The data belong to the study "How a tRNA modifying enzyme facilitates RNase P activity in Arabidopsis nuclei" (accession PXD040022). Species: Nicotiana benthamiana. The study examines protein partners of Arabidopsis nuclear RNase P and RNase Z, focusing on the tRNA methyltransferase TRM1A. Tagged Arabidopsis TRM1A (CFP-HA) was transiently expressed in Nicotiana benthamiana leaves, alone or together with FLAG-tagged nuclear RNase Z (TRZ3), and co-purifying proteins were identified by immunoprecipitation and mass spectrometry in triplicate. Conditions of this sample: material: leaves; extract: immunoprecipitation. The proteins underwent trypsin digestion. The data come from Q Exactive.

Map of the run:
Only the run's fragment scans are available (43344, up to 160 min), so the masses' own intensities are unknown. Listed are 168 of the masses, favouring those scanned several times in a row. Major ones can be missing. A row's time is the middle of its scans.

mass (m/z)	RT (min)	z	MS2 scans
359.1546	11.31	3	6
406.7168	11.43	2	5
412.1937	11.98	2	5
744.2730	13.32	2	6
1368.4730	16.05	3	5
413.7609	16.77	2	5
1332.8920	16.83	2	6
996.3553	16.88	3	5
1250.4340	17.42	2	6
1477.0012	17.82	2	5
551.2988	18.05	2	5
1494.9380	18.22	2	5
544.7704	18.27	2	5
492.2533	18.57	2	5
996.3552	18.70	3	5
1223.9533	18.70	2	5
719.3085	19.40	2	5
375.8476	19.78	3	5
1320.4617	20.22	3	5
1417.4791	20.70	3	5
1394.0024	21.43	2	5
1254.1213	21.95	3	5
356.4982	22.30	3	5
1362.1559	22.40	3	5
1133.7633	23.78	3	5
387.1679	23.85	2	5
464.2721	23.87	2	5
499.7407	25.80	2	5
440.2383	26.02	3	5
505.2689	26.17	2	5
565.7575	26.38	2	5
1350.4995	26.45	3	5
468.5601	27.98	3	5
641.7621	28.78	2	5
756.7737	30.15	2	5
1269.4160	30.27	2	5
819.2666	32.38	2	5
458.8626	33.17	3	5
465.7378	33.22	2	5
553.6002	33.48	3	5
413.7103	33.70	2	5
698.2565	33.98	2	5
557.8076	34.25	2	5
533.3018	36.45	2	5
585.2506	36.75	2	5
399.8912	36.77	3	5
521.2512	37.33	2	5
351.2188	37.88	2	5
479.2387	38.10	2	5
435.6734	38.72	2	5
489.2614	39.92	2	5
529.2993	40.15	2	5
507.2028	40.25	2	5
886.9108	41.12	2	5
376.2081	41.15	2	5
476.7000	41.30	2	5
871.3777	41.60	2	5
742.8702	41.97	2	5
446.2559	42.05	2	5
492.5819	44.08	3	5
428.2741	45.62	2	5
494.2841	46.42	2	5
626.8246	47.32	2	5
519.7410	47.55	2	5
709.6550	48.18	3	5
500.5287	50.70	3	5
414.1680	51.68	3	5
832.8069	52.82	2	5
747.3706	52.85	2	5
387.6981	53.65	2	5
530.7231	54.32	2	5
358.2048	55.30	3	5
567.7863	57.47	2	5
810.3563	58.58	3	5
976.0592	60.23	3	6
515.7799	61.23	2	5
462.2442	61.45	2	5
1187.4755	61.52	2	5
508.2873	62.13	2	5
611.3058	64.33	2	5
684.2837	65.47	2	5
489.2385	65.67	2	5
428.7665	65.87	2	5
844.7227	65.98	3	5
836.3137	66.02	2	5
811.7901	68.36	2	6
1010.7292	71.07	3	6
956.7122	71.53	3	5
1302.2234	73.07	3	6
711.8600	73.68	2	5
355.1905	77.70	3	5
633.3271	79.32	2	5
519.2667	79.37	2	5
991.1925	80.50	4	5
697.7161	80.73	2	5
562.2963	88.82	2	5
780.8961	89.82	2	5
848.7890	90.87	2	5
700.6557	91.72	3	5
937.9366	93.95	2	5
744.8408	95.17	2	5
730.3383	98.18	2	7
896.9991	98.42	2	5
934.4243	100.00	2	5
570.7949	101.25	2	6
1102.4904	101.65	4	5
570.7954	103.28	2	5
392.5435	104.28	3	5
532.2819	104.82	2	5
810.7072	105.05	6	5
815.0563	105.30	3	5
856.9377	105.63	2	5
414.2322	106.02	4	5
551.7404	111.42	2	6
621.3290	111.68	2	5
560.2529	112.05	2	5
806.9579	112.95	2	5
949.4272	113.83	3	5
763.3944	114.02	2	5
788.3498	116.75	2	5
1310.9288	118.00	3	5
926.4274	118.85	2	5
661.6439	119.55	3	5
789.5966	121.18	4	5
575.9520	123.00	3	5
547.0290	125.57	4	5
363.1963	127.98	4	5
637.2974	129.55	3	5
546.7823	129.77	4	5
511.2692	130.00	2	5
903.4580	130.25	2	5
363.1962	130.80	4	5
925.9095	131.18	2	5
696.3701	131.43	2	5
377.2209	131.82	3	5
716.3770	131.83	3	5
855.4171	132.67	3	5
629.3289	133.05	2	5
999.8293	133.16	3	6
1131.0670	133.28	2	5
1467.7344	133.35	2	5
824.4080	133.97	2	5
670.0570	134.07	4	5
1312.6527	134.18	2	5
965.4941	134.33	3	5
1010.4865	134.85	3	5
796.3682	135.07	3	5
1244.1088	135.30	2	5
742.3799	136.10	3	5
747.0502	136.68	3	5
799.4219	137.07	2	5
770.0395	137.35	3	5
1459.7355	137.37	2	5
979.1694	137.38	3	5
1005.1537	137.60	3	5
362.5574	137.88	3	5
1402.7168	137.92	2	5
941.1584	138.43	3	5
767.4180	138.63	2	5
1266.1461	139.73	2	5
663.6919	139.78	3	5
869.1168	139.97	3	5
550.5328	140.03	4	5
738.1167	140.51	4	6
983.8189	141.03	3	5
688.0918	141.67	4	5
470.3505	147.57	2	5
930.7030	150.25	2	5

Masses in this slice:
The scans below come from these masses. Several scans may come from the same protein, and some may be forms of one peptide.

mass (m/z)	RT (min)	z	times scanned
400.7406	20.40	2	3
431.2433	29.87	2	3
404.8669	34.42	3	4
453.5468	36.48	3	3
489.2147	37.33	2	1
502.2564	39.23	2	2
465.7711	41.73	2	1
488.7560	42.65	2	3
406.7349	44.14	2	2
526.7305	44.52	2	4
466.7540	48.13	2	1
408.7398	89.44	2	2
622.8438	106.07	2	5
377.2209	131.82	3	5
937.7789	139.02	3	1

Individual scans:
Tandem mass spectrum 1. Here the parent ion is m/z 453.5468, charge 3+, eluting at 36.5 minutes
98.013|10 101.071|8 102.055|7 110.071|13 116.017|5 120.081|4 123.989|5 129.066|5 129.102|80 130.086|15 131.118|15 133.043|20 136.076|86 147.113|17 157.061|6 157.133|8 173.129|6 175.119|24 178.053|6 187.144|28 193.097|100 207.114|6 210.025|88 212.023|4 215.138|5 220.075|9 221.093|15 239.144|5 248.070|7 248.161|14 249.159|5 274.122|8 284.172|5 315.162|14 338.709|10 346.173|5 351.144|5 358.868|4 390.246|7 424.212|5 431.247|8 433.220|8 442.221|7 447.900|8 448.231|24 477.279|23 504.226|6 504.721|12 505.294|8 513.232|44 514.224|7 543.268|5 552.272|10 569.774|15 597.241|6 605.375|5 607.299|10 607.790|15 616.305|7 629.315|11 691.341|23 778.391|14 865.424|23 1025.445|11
Matched peaks: y1 (147.113) | y2 (248.161) | y4 (505.294) | y7 (778.391) | y8 (865.424) | y8^2 (433.220) | y9 (1025.445) | y9^2 (513.232) | y10^2 (569.774) | b2 (221.093) | y1-H2O (129.102) | y1-NH3 (130.086) | y8-H2O^2 (424.212) | y9-H2O^2 (504.226) | y9-NH3^2 (504.721) | a2 (193.097) | Imm-E (102.055) | Imm-C(cam) (133.043) | Imm-Y (136.076)
Suggested sequence: GYIC(cam)SSGEKETK
Certainty: confident, 99%

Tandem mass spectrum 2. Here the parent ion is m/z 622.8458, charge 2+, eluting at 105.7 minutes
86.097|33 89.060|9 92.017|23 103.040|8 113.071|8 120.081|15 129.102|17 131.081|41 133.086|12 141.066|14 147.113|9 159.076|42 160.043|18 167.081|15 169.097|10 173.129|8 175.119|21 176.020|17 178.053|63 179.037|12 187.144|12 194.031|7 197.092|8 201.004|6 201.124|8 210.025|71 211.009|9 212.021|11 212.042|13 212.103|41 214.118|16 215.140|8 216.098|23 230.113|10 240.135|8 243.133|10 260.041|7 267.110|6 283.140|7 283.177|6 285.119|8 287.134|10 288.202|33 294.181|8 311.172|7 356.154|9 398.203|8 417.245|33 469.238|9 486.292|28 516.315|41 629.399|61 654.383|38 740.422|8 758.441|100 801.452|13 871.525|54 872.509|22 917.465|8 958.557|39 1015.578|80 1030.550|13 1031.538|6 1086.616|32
Matched peaks: y1 (175.119) | y2 (288.202) | y3 (417.245) | y4 (516.315) | y5 (629.399) | y6 (758.441) | y7 (871.525) | y8 (958.557) | y9 (1015.578) | y10 (1086.616) | b2 (159.076) | b3 (230.113) | b4 (287.134) | b2-H2O (141.066) | b3-H2O (212.103) | b5-H2O (356.154) | b6-H2O (469.238) | a2 (131.081) | internal SL-CO (173.129) | internal SL (201.124) | internal LE-CO (215.140) | internal SAG (216.098) | internal LE (243.133) | Imm-L/I (86.097)
Suggested sequence: ASAGSLELVELR
Certainty: confident, 99%

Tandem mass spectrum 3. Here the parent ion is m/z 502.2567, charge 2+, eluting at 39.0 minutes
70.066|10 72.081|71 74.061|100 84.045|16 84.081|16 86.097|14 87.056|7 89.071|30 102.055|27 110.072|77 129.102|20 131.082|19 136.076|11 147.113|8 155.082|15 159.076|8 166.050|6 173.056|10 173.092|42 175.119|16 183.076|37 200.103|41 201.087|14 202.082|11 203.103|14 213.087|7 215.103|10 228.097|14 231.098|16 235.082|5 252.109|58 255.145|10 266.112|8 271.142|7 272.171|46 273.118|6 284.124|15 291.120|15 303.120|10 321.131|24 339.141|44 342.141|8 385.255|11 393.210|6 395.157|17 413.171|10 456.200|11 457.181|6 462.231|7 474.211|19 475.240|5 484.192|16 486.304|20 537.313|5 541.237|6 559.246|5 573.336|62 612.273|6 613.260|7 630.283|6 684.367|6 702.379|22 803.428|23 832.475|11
Matched peaks: y1 (175.119) | y2 (272.171) | y3 (385.255) | y4 (486.304) | y5 (573.336) | y6 (702.379) | y7 (803.428) | b2 (201.087) | y2-NH3 (255.145) | y6-H2O (684.367) | y7-H2O^2 (393.210) | b2-H2O (183.076) | b3-H2O (284.124) | b4-H2O (413.171) | a1 (102.055) | a2 (173.092) | Imm-P (70.066) | Imm-T (74.061) | Imm-E-H2O (84.045) | Imm-L/I (86.097)
Suggested sequence: EATESTIPR
Certainty: confident, 99%

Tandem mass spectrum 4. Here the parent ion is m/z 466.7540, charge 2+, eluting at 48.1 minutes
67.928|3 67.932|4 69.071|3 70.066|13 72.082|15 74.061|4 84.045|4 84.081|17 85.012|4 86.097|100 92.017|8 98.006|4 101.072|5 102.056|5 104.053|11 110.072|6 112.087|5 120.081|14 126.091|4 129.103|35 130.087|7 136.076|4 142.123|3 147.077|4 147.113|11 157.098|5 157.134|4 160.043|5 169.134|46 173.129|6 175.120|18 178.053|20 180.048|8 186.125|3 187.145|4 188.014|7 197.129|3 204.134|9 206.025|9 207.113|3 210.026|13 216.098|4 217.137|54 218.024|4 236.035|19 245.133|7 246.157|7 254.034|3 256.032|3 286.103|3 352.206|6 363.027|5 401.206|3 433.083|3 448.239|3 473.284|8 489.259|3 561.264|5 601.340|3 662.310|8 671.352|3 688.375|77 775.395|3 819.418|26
Matched peaks: y1 (175.120) | y4 (473.284) | y5 (601.340) | y6 (688.375) | y7 (819.418) | b2 (245.133) | y6-NH3 (671.352) | y7-H2O^2 (401.206) | a2 (217.137) | internal SQ (216.098) | Imm-Q-NH3 (84.045) | Imm-L/I (86.097) | Imm-Q (101.072) | Imm-M (104.053) | Imm-R-NH3 (112.087)
Suggested sequence: IMSQNALR
Certainty: confident, 99%

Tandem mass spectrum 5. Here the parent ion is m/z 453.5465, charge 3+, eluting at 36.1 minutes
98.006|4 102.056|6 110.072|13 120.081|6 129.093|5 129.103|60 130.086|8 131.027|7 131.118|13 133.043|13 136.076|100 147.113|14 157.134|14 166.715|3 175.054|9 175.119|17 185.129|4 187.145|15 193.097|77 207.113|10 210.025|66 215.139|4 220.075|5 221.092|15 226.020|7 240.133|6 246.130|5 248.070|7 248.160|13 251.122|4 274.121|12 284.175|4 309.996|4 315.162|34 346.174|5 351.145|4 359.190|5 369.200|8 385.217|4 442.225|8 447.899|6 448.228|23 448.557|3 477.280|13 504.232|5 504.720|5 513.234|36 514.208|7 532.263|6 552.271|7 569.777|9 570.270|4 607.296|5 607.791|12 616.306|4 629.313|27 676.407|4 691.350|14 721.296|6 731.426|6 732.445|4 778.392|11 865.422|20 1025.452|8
Same precursor as scan 1 and at about the same time. The peaks in common include that scan's b2, y1, y2, y7, y8, y9, y9^2 and y10^2.
Matched peaks: y1 (147.113) | y2 (248.160) | y6 (691.350) | y7 (778.392) | y8 (865.422) | y9 (1025.452) | y9^2 (513.234) | y10^2 (569.777) | b2 (221.092) | y1-H2O (129.103) | y1-NH3 (130.086) | y3-H2O (359.190) | y9-H2O^2 (504.232) | y9-NH3^2 (504.720) | a2 (193.097) | Imm-E (102.056) | Imm-C(cam) (133.043) | Imm-Y (136.076)
Suggested sequence: GYIC(cam)SSGEKETK
Certainty: confident, 99%

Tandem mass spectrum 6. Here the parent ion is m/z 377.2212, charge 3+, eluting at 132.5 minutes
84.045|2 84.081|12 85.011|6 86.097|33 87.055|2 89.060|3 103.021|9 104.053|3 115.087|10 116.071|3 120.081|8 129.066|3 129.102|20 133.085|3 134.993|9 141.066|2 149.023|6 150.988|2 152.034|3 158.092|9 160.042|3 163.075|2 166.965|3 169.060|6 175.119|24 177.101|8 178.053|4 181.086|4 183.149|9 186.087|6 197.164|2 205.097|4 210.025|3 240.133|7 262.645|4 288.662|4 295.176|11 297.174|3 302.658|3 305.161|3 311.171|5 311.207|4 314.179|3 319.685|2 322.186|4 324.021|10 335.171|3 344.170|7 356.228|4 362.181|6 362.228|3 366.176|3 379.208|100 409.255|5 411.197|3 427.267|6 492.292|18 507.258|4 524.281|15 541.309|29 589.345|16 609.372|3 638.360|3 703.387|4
Matched peaks: y1 (175.119) | y2 (322.186) | y3 (379.208) | y4 (492.292) | y5 (589.345) | y5^2 (295.176) | y6 (703.387) | b2 (186.087) | b3 (314.179) | b4 (427.267) | b5 (541.309) | b6 (638.360) | b6^2 (319.685) | y2-NH3 (305.161) | y3-NH3 (362.181) | b2-NH3 (169.060) | b4-H2O (409.255) | b5-NH3 (524.281) | b5-NH3^2 (262.645) | b6-NH3^2 (311.171) | a2 (158.092) | internal GF-CO (177.101) | internal GF (205.097) | internal KIN (356.228) | Imm-Q-NH3 (84.045) | Imm-K-NH3 (84.081) | Imm-L/I (86.097) | Imm-N (87.055) | Imm-F (120.081)
Suggested sequence: GQKINPLGFR
Certainty: tentative, 50%
Also possible: GQKINPIGFR - tentative, 50%

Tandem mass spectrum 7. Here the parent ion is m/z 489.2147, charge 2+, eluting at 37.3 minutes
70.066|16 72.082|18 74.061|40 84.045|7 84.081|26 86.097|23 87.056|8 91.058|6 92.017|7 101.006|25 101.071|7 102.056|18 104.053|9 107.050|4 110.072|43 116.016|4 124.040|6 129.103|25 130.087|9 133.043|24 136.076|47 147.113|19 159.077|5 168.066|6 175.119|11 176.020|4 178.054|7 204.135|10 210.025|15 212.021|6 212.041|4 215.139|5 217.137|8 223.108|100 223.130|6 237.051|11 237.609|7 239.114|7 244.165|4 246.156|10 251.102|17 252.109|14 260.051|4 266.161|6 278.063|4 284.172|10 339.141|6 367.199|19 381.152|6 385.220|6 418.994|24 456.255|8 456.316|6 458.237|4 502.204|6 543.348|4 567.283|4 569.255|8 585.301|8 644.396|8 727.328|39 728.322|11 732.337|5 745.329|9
Matched peaks: y1 (147.113) | y2 (204.135) | y3 (367.199) | y5 (569.255) | y7 (727.328) | b2 (251.102) | y1-H2O (129.103) | y1-NH3 (130.087) | a2 (223.108) | Imm-K-NH3 (84.081) | Imm-Y (136.076)
Suggested sequence: SYSASDYGK
Certainty: leaning, 80%
Also possible: other - doubtful, 20%

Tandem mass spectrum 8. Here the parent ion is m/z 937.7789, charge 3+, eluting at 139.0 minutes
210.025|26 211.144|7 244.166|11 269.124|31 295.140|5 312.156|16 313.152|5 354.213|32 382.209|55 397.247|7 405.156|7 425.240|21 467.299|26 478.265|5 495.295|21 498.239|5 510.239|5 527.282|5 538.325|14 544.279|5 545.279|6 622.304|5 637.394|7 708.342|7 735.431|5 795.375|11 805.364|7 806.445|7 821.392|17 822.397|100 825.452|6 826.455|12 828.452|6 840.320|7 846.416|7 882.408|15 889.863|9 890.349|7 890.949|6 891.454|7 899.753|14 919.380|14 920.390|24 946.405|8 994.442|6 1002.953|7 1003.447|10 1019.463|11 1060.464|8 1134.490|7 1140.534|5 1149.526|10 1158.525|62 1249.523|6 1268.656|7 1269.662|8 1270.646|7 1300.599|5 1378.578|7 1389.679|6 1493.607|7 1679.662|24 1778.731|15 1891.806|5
Matched peaks: y6 (708.342) | y7 (795.375) | y8 (882.408) | y9 (1019.463) | y9^2 (510.239) | y10 (1134.490) | y11 (1249.523) | y12 (1378.578) | y13 (1493.607) | y15 (1679.662) | y15^2 (840.320) | y16 (1778.731) | y16^2 (889.863) | y17 (1891.806) | y17^2 (946.405) | y18^2 (1002.953) | y19^2 (1060.464) | y21^2 (1158.525) | y24^2 (1300.599) | y25^3 (899.753) | b2 (211.144) | b4 (382.209) | b5 (495.295) | b8 (806.445) | y18-NH3^2 (994.442) | y21-H2O^2 (1149.526) | b5-NH3 (478.265) | a4 (354.213) | a5 (467.299) | internal PGN (269.124) | internal PVD (312.156) | internal IPVD (425.240) | internal PVDII (538.325) | internal PVDIIV (637.394) | y18^2 13C (1003.447)
Suggested sequence: IPGNIPVDIIVGEDEDDHSSSGQNFR as its M+1 isotope
Certainty: confident, 99%

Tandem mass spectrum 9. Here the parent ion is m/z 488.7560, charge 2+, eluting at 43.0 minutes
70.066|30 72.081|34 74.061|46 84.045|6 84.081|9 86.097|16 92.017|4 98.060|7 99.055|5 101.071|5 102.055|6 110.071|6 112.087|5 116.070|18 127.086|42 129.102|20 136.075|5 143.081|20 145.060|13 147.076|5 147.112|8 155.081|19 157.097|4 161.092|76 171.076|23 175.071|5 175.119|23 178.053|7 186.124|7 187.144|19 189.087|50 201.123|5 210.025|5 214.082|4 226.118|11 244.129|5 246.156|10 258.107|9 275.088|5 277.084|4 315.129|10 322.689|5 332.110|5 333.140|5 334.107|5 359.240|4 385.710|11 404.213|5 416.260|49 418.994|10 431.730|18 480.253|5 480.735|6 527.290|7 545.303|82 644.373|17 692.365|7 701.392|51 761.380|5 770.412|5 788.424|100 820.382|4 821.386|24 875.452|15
Matched peaks: y1 (175.119) | y2 (246.156) | y3 (359.240) | y4 (416.260) | y5 (545.303) | y6 (644.373) | y6^2 (322.689) | y7 (701.392) | y8 (788.424) | y9 (875.452) | b2 (189.087) | b4 (333.140) | y5-H2O (527.290) | y8-H2O (770.412) | y8-H2O^2 (385.710) | b2-H2O (171.076) | b3-H2O (258.107) | b4-H2O (315.129) | a1 (74.061) | a2 (161.092) | internal GV-CO (129.102) | internal SG (145.060) | internal SS-CO (147.076) | internal GV (157.097) | internal SS (175.071) | internal SGV-H2O (226.118) | internal SGV (244.129) | Imm-V (72.081) | Imm-E-H2O (84.045) | Imm-L/I (86.097) | Imm-E (102.055) | Imm-R-NH3 (112.087)
Suggested sequence: TSSGVEGIAR
Certainty: confident, 99%

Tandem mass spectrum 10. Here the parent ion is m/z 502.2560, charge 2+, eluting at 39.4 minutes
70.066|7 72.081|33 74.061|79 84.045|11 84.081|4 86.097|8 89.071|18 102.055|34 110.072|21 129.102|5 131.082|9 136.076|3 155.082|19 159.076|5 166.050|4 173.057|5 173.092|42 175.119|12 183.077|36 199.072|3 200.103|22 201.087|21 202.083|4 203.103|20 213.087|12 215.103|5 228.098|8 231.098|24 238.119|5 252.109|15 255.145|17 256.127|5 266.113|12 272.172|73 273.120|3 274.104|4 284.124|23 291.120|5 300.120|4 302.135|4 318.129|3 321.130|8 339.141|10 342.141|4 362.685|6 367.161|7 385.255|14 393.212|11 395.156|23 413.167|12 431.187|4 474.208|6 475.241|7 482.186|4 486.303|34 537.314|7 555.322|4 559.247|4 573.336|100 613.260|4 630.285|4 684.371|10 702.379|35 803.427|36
Same precursor as scan 3 and at about the same time. Shared peaks include scan 3's b2, y1, y2, y3, y4, y5, y6 and y7.
Matched peaks: y1 (175.119) | y2 (272.172) | y3 (385.255) | y4 (486.303) | y5 (573.336) | y6 (702.379) | y7 (803.427) | b2 (201.087) | b3 (302.135) | y2-NH3 (255.145) | y5-H2O (555.322) | y6-H2O (684.371) | y7-H2O^2 (393.212) | b2-H2O (183.077) | b3-H2O (284.124) | b4-H2O (413.167) | a1 (102.055) | a2 (173.092) | internal TE-CO (203.103) | internal TE-H2O (213.087) | internal TE (231.098) | internal TES-H2O (300.120) | internal TES (318.129) | Imm-P (70.066) | Imm-T (74.061) | Imm-E-H2O (84.045) | Imm-L/I (86.097)
Suggested sequence: EATESTIPR
Certainty: confident, 99%

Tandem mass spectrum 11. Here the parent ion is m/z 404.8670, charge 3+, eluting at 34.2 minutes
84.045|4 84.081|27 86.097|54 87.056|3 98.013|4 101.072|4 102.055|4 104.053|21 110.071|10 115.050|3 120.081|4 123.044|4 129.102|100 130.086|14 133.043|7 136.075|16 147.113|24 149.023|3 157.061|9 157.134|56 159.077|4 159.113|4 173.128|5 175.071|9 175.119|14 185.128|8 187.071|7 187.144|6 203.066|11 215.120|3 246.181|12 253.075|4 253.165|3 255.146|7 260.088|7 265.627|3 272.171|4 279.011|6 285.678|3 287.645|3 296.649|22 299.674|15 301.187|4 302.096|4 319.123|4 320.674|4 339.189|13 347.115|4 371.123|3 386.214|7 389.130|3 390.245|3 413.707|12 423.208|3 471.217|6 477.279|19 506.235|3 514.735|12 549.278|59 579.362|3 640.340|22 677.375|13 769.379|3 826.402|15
Matched peaks: y1 (175.119) | y3 (390.245) | y4 (477.279) | y5 (640.340) | y5^2 (320.674) | y6 (769.379) | y7 (826.402) | y7^2 (413.707) | y8^2 (471.217) | y9^2 (514.735) | b2 (185.128) | a2 (157.134) | internal SDG (260.088) | internal DGE (302.096) | internal SDGE (389.130) | Imm-E-H2O (84.045) | Imm-K-NH3 (84.081) | Imm-L/I (86.097) | Imm-E (102.055) | Imm-Y (136.075)
Suggested sequence: AISDGEYSSKR
Certainty: confident, 99%

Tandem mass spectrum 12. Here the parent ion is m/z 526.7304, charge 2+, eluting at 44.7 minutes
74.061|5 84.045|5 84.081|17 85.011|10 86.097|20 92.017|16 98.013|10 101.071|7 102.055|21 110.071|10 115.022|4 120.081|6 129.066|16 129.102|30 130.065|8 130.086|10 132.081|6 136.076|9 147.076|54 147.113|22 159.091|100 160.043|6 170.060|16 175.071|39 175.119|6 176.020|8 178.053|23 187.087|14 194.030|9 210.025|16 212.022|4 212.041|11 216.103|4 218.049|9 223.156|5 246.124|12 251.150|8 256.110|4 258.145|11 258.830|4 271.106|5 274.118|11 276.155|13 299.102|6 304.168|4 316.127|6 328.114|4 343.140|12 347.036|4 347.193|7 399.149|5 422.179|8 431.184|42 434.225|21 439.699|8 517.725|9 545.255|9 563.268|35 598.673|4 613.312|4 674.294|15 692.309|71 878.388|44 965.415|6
Matched peaks: y1 (147.113) | y2 (276.155) | y3 (347.193) | y4 (434.225) | y5 (563.268) | y6 (692.309) | y7 (878.388) | y7^2 (439.699) | y8 (965.415) | b2 (175.071) | y1-H2O (129.102) | y1-NH3 (130.086) | y2-H2O (258.145) | y5-H2O (545.255) | y6-H2O (674.294) | y7-NH3^2 (431.184) | b3-H2O (343.140) | a2 (147.076) | parent-H2O^2 (517.725) | internal SW-CO (246.124) | internal SW-H2O (256.110) | internal SW (274.118) | internal WE (316.127) | Imm-E-H2O (84.045) | Imm-K-NH3 (84.081) | Imm-E (102.055) | Imm-W (159.091)
Suggested sequence: SSWEESAEK
Certainty: confident, 99%

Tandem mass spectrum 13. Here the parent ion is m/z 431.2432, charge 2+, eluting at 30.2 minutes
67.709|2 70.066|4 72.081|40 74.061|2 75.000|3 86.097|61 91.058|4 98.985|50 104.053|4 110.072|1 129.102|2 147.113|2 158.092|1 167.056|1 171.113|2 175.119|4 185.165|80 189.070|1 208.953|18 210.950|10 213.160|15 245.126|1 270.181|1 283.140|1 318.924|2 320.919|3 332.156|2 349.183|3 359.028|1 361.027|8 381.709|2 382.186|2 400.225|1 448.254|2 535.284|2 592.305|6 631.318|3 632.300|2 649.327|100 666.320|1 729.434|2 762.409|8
Matched peaks: y1 (175.119) | y3 (349.183) | y4 (448.254) | y5 (535.284) | y6 (592.305) | y7 (649.327) | y8 (762.409) | y8^2 (381.709) | b2 (213.160) | b3 (270.181) | y1-NH3 (158.092) | y2-NH3 (245.126) | y3-NH3 (332.156) | y7-H2O (631.318) | y7-NH3 (632.300) | a2 (185.165) | internal IG (171.113) | Imm-V (72.081) | Imm-L/I (86.097)
Suggested sequence: VIGGSVSSR
Certainty: confident, 99%

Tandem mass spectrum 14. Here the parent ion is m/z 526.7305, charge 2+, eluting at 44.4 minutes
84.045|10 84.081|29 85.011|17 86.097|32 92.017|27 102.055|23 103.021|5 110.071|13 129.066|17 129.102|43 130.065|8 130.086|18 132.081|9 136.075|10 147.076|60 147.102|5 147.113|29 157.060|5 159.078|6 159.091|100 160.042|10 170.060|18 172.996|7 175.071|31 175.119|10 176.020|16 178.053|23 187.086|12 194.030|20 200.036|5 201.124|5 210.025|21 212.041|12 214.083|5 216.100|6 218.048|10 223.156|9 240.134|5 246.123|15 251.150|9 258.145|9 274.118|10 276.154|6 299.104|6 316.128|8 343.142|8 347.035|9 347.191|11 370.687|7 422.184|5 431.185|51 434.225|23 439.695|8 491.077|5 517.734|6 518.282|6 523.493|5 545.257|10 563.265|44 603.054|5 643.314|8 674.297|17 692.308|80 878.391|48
The same precursor as scan 12 and at about the same time. The peaks in common include that scan's y1, y2, y3, y4, y5, y6, y7 and y7^2.
Matched peaks: y1 (147.113) | y2 (276.154) | y3 (347.191) | y4 (434.225) | y5 (563.265) | y6 (692.308) | y7 (878.391) | y7^2 (439.695) | b2 (175.071) | y1-H2O (129.102) | y1-NH3 (130.086) | y2-H2O (258.145) | y5-H2O (545.257) | y6-H2O (674.297) | y7-NH3^2 (431.185) | b2-H2O (157.060) | b3-H2O (343.142) | a2 (147.076) | internal SW-CO (246.123) | internal SW (274.118) | internal WE (316.128) | Imm-E-H2O (84.045) | Imm-K-NH3 (84.081) | Imm-E (102.055) | Imm-W (159.091)
Suggested sequence: SSWEESAEK
Certainty: confident, 99%

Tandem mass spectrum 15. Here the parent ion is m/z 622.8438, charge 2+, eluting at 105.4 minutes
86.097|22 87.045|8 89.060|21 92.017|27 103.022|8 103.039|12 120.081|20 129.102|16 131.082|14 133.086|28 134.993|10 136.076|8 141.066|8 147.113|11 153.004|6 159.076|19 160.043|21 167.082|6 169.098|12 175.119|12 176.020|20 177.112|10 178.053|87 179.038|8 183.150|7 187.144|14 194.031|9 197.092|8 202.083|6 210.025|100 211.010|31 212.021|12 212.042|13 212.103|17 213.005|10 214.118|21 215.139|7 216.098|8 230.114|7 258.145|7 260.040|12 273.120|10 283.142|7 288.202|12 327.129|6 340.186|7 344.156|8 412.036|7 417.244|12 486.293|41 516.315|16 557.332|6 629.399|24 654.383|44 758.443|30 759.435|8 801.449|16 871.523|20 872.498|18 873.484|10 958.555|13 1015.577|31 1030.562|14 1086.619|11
Same precursor as scan 2 and at about the same time. Recurring here: scan 2's y3, y4, y5, y6, y7, y8, y9 and y10.
Matched peaks: y1 (175.119) | y2 (288.202) | y3 (417.244) | y4 (516.315) | y5 (629.399) | y6 (758.443) | y7 (871.523) | y8 (958.555) | y9 (1015.577) | y10 (1086.619) | b2 (159.076) | b3 (230.114) | b2-H2O (141.066) | b3-H2O (212.103) | a2 (131.082) | internal SAG (216.098) | internal GSL (258.145) | Imm-L/I (86.097)
Suggested sequence: ASAGSLELVELR
Certainty: confident, 99%

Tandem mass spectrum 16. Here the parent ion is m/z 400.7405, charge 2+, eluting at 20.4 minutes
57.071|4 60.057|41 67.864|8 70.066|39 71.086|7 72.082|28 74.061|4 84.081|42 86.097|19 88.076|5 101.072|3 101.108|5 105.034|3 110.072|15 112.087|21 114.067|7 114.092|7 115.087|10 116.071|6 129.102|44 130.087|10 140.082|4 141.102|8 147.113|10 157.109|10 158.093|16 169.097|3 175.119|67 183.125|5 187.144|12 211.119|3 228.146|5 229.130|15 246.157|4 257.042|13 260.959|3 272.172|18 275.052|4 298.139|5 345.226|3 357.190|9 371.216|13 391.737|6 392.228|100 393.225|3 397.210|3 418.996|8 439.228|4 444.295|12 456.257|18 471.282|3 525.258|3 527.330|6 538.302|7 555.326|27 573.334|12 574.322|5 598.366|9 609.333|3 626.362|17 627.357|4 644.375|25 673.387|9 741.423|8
Matched peaks: y1 (175.119) | y2 (246.157) | y3 (345.226) | y4 (444.295) | y5 (573.334) | y6 (644.375) | b2 (228.146) | b3 (357.190) | b4 (456.257) | b5 (555.326) | b6 (626.362) | y1-H2O (157.109) | y1-NH3 (158.093) | y2-NH3 (229.130) | b2-NH3 (211.119) | b4-NH3 (439.228) | b5-NH3 (538.302) | b6-NH3 (609.333) | a5 (527.330) | a6 (598.366) | parent-H2O^2 (391.737) | parent-NH3^2 (392.228) | Imm-V (72.082) | Imm-R-NH3 (112.087)
Suggested sequence: RAEVVAR
Certainty: confident, 99%

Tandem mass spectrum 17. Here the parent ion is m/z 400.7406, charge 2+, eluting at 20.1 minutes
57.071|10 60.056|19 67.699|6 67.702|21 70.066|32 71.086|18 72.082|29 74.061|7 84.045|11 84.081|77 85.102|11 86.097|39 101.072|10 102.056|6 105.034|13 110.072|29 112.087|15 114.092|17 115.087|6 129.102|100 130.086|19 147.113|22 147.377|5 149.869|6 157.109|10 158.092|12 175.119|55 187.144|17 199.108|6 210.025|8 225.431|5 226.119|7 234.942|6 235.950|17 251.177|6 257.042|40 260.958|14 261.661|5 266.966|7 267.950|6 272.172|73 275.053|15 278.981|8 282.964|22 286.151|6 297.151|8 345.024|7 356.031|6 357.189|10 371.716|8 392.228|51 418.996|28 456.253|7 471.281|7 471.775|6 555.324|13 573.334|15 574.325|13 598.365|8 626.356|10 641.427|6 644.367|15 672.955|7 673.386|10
The same precursor as scan 16 and at about the same time. The peaks in common include scan 16's b3, b4, b5, b6, y1, y5 and y6.
Matched peaks: y1 (175.119) | y5 (573.334) | y6 (644.367) | b3 (357.189) | b4 (456.253) | b5 (555.324) | b6 (626.356) | y1-H2O (157.109) | y1-NH3 (158.092) | a6 (598.365) | parent-NH3^2 (392.228) | Imm-V (72.082) | Imm-E-H2O (84.045) | Imm-E (102.056) | Imm-R-NH3 (112.087)
Suggested sequence: RAEVVAR
Certainty: fairly confident, 95%

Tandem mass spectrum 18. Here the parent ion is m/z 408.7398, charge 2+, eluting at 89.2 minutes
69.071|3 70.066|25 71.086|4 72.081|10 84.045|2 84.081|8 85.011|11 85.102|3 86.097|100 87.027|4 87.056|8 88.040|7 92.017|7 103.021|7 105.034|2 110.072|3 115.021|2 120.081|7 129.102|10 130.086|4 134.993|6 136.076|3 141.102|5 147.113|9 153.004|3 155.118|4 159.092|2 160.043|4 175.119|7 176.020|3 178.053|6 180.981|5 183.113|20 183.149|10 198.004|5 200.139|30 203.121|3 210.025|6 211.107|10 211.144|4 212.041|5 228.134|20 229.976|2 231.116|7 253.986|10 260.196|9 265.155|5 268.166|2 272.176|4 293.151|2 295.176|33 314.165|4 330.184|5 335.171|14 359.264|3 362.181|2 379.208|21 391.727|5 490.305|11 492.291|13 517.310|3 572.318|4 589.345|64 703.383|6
Matched peaks: y1 (175.119) | y3 (379.208) | y4 (492.291) | y5 (589.345) | y5^2 (295.176) | y6 (703.383) | b2 (228.134) | y3-NH3 (362.181) | y5-NH3 (572.318) | b2-NH3 (211.107) | a2 (200.139) | internal PL-CO (183.149) | internal PL (211.144) | internal PLG (268.166) | Imm-P (70.066) | Imm-L/I (86.097) | Imm-N (87.056) | Imm-F (120.081)
Suggested sequence: INPLGFR
Certainty: tentative, 50%
Also possible: INPIGFR - tentative, 50%

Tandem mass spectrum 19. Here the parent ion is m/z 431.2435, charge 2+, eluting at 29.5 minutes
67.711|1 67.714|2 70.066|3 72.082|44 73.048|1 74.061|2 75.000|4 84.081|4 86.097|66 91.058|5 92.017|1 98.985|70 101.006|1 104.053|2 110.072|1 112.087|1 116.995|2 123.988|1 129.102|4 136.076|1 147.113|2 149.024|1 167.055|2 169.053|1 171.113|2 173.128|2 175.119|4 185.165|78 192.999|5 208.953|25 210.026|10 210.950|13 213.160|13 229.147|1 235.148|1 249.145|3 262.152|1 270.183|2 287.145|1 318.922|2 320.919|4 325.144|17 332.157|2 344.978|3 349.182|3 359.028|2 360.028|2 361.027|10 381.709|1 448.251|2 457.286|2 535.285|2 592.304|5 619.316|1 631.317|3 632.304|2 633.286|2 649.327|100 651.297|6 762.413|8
Same precursor as scan 13. Shared peaks include that scan's y1, y3, y4, y5, y6, y7, y8 and y8^2.
Matched peaks: y1 (175.119) | y2 (262.152) | y3 (349.182) | y4 (448.251) | y5 (535.285) | y6 (592.304) | y7 (649.327) | y8 (762.413) | y8^2 (381.709) | b2 (213.160) | b3 (270.183) | y3-NH3 (332.157) | y7-H2O (631.317) | y7-NH3 (632.304) | a2 (185.165) | internal IG (171.113) | Imm-V (72.082) | Imm-L/I (86.097) | Imm-R-NH3 (112.087)
Suggested sequence: VIGGSVSSR
Certainty: confident, 99%

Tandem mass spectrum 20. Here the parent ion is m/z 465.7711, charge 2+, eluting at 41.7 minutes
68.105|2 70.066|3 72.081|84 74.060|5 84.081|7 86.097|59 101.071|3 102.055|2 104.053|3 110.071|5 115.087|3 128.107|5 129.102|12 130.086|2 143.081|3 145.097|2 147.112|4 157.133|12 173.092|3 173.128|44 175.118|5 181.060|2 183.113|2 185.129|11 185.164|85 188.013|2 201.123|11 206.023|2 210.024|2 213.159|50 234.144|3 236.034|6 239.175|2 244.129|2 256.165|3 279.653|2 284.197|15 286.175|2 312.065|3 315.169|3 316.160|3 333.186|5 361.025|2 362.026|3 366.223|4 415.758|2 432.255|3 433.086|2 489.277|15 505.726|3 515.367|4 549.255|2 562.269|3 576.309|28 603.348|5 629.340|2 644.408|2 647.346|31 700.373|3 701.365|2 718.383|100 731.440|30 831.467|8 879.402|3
Matched peaks: y1 (175.118) | y3 (333.186) | y4 (432.255) | y5 (489.277) | y6 (576.309) | y7 (647.346) | y8 (718.383) | y9 (831.467) | b2 (213.159) | b3 (284.197) | y3-NH3 (316.160) | y6-H2O^2 (279.653) | y7-H2O (629.340) | y7-H2O^2 (315.169) | y8-H2O (700.373) | a2 (185.164) | internal AA-CO (115.087) | internal AA (143.081) | internal LA-CO (157.133) | internal LA (185.129) | internal SGV (244.129) | internal LAA (256.165) | Imm-V (72.081) | Imm-L/I (86.097)
Suggested sequence: VLAASGVASR
Certainty: confident, 99%

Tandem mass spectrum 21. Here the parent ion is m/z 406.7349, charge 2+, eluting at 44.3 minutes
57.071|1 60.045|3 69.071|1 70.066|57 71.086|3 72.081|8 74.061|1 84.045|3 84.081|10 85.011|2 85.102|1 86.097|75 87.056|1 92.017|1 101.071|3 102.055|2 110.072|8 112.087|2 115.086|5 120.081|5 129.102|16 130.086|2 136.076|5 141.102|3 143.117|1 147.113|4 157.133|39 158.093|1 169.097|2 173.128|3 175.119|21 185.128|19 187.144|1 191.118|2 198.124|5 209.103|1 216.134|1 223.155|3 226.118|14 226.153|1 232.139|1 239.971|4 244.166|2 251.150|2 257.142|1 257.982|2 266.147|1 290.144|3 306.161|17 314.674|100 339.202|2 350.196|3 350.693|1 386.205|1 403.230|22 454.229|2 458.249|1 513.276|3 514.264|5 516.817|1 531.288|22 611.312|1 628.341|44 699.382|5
Matched peaks: y1 (175.119) | y2 (290.144) | y3 (403.230) | y4 (531.288) | y4^2 (266.147) | y5 (628.341) | y5^2 (314.674) | y6 (699.382) | y6^2 (350.196) | b2 (185.128) | y1-NH3 (158.093) | y3-NH3 (386.205) | y4-H2O (513.276) | y4-NH3 (514.264) | y4-H2O^2 (257.142) | y5-NH3 (611.312) | y5-NH3^2 (306.161) | a2 (157.133) | internal AP-CO (141.102) | internal AP (169.097) | internal PQ-CO (198.124) | internal PQ (226.118) | internal PQL (339.202) | internal PQLD (454.229) | Imm-P (70.066) | Imm-Q-NH3 (84.045) | Imm-L/I (86.097) | Imm-Q (101.071) | Imm-R-NH3 (112.087)
Suggested sequence: IAPQLDR
Certainty: confident, 99%

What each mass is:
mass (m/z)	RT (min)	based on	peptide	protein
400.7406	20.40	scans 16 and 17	RAEVVAR	Eukaryotic translation initiation factor 3 subunit E (A0A1U7WZQ2)
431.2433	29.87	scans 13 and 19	VIGGSVSSR	rRNA methyltransferase 1, mitochondrial (A0A1U7XPV8)
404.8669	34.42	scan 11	AISDGEYSSKR	DAG protein, chloroplastic (A0A1U7W7F2)
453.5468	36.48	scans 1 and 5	GYIC(cam)SSGEKETK	Ribosomal large subunit pseudouridine synthase SVR1, chloroplastic (A0AC58S7E3)
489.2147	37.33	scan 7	SYSASDYGK (uncertain)	rRNA methyltransferase 1, mitochondrial (A0A1U7XPV8), if the peptide is right
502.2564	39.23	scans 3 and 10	EATESTIPR	rRNA methyltransferase 1, mitochondrial (A0A1U7XPV8)
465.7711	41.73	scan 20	VLAASGVASR	Ribosomal large subunit pseudouridine synthase SVR1, chloroplastic (A0AC58S7E3)
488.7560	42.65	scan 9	TSSGVEGIAR	rps3
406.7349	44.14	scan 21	IAPQLDR	Eukaryotic translation initiation factor 3 subunit E (A0A1U7WZQ2)
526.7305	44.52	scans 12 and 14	SSWEESAEK	rRNA methyltransferase 1, mitochondrial (A0A1U7XPV8)
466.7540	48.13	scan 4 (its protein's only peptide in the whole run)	IMSQNALR	MGD A (rests on one peptide)
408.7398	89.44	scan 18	INPLGFR (I or L uncertain)	rps3
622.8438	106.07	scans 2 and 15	ASAGSLELVELR	rRNA methyltransferase 1, mitochondrial (A0A1U7XPV8)
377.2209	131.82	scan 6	GQKINPLGFR (I or L uncertain)	rps3
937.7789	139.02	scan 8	IPGNIPVDIIVGEDEDDHSSSGQNFR as its M+1 isotope	rRNA methyltransferase 1, mitochondrial (A0A1U7XPV8)

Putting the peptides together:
- Scans 1, 5 and 20: 2 peptides of Ribosomal large subunit pseudouridine synthase SVR1, chloroplastic (LOC107827046, A0AC58S7E3, Nicotiana tabacum). These scans cover residues 162-171 and 228-239 of its 415 residues.
- Scans 2, 3, 8, 10, 12, 13, 14, 15 and 19: 5 peptides of rRNA methyltransferase 1, mitochondrial (LOC104239884, A0A1U7XPV8, Nicotiana sylvestris). These scans cover residues 131-139, 224-232, 385-396, 415-423 and 461-486 of its 516 residues. Scan 7 may belong here too.
- Scans 6, 9 and 18: 3 peptides of Small ribosomal subunit protein uS3c (rps3, Q3C1L6, Nicotiana sylvestris). These scans cover residues 2-11 and 53-62 of its 218 residues.
- Scans 16, 17 and 21: 2 peptides of Eukaryotic translation initiation factor 3 subunit E (LOC104231579, A0A1U7WZQ2, Nicotiana sylvestris). These scans cover residues 11-17 and 76-82 of its 438 residues.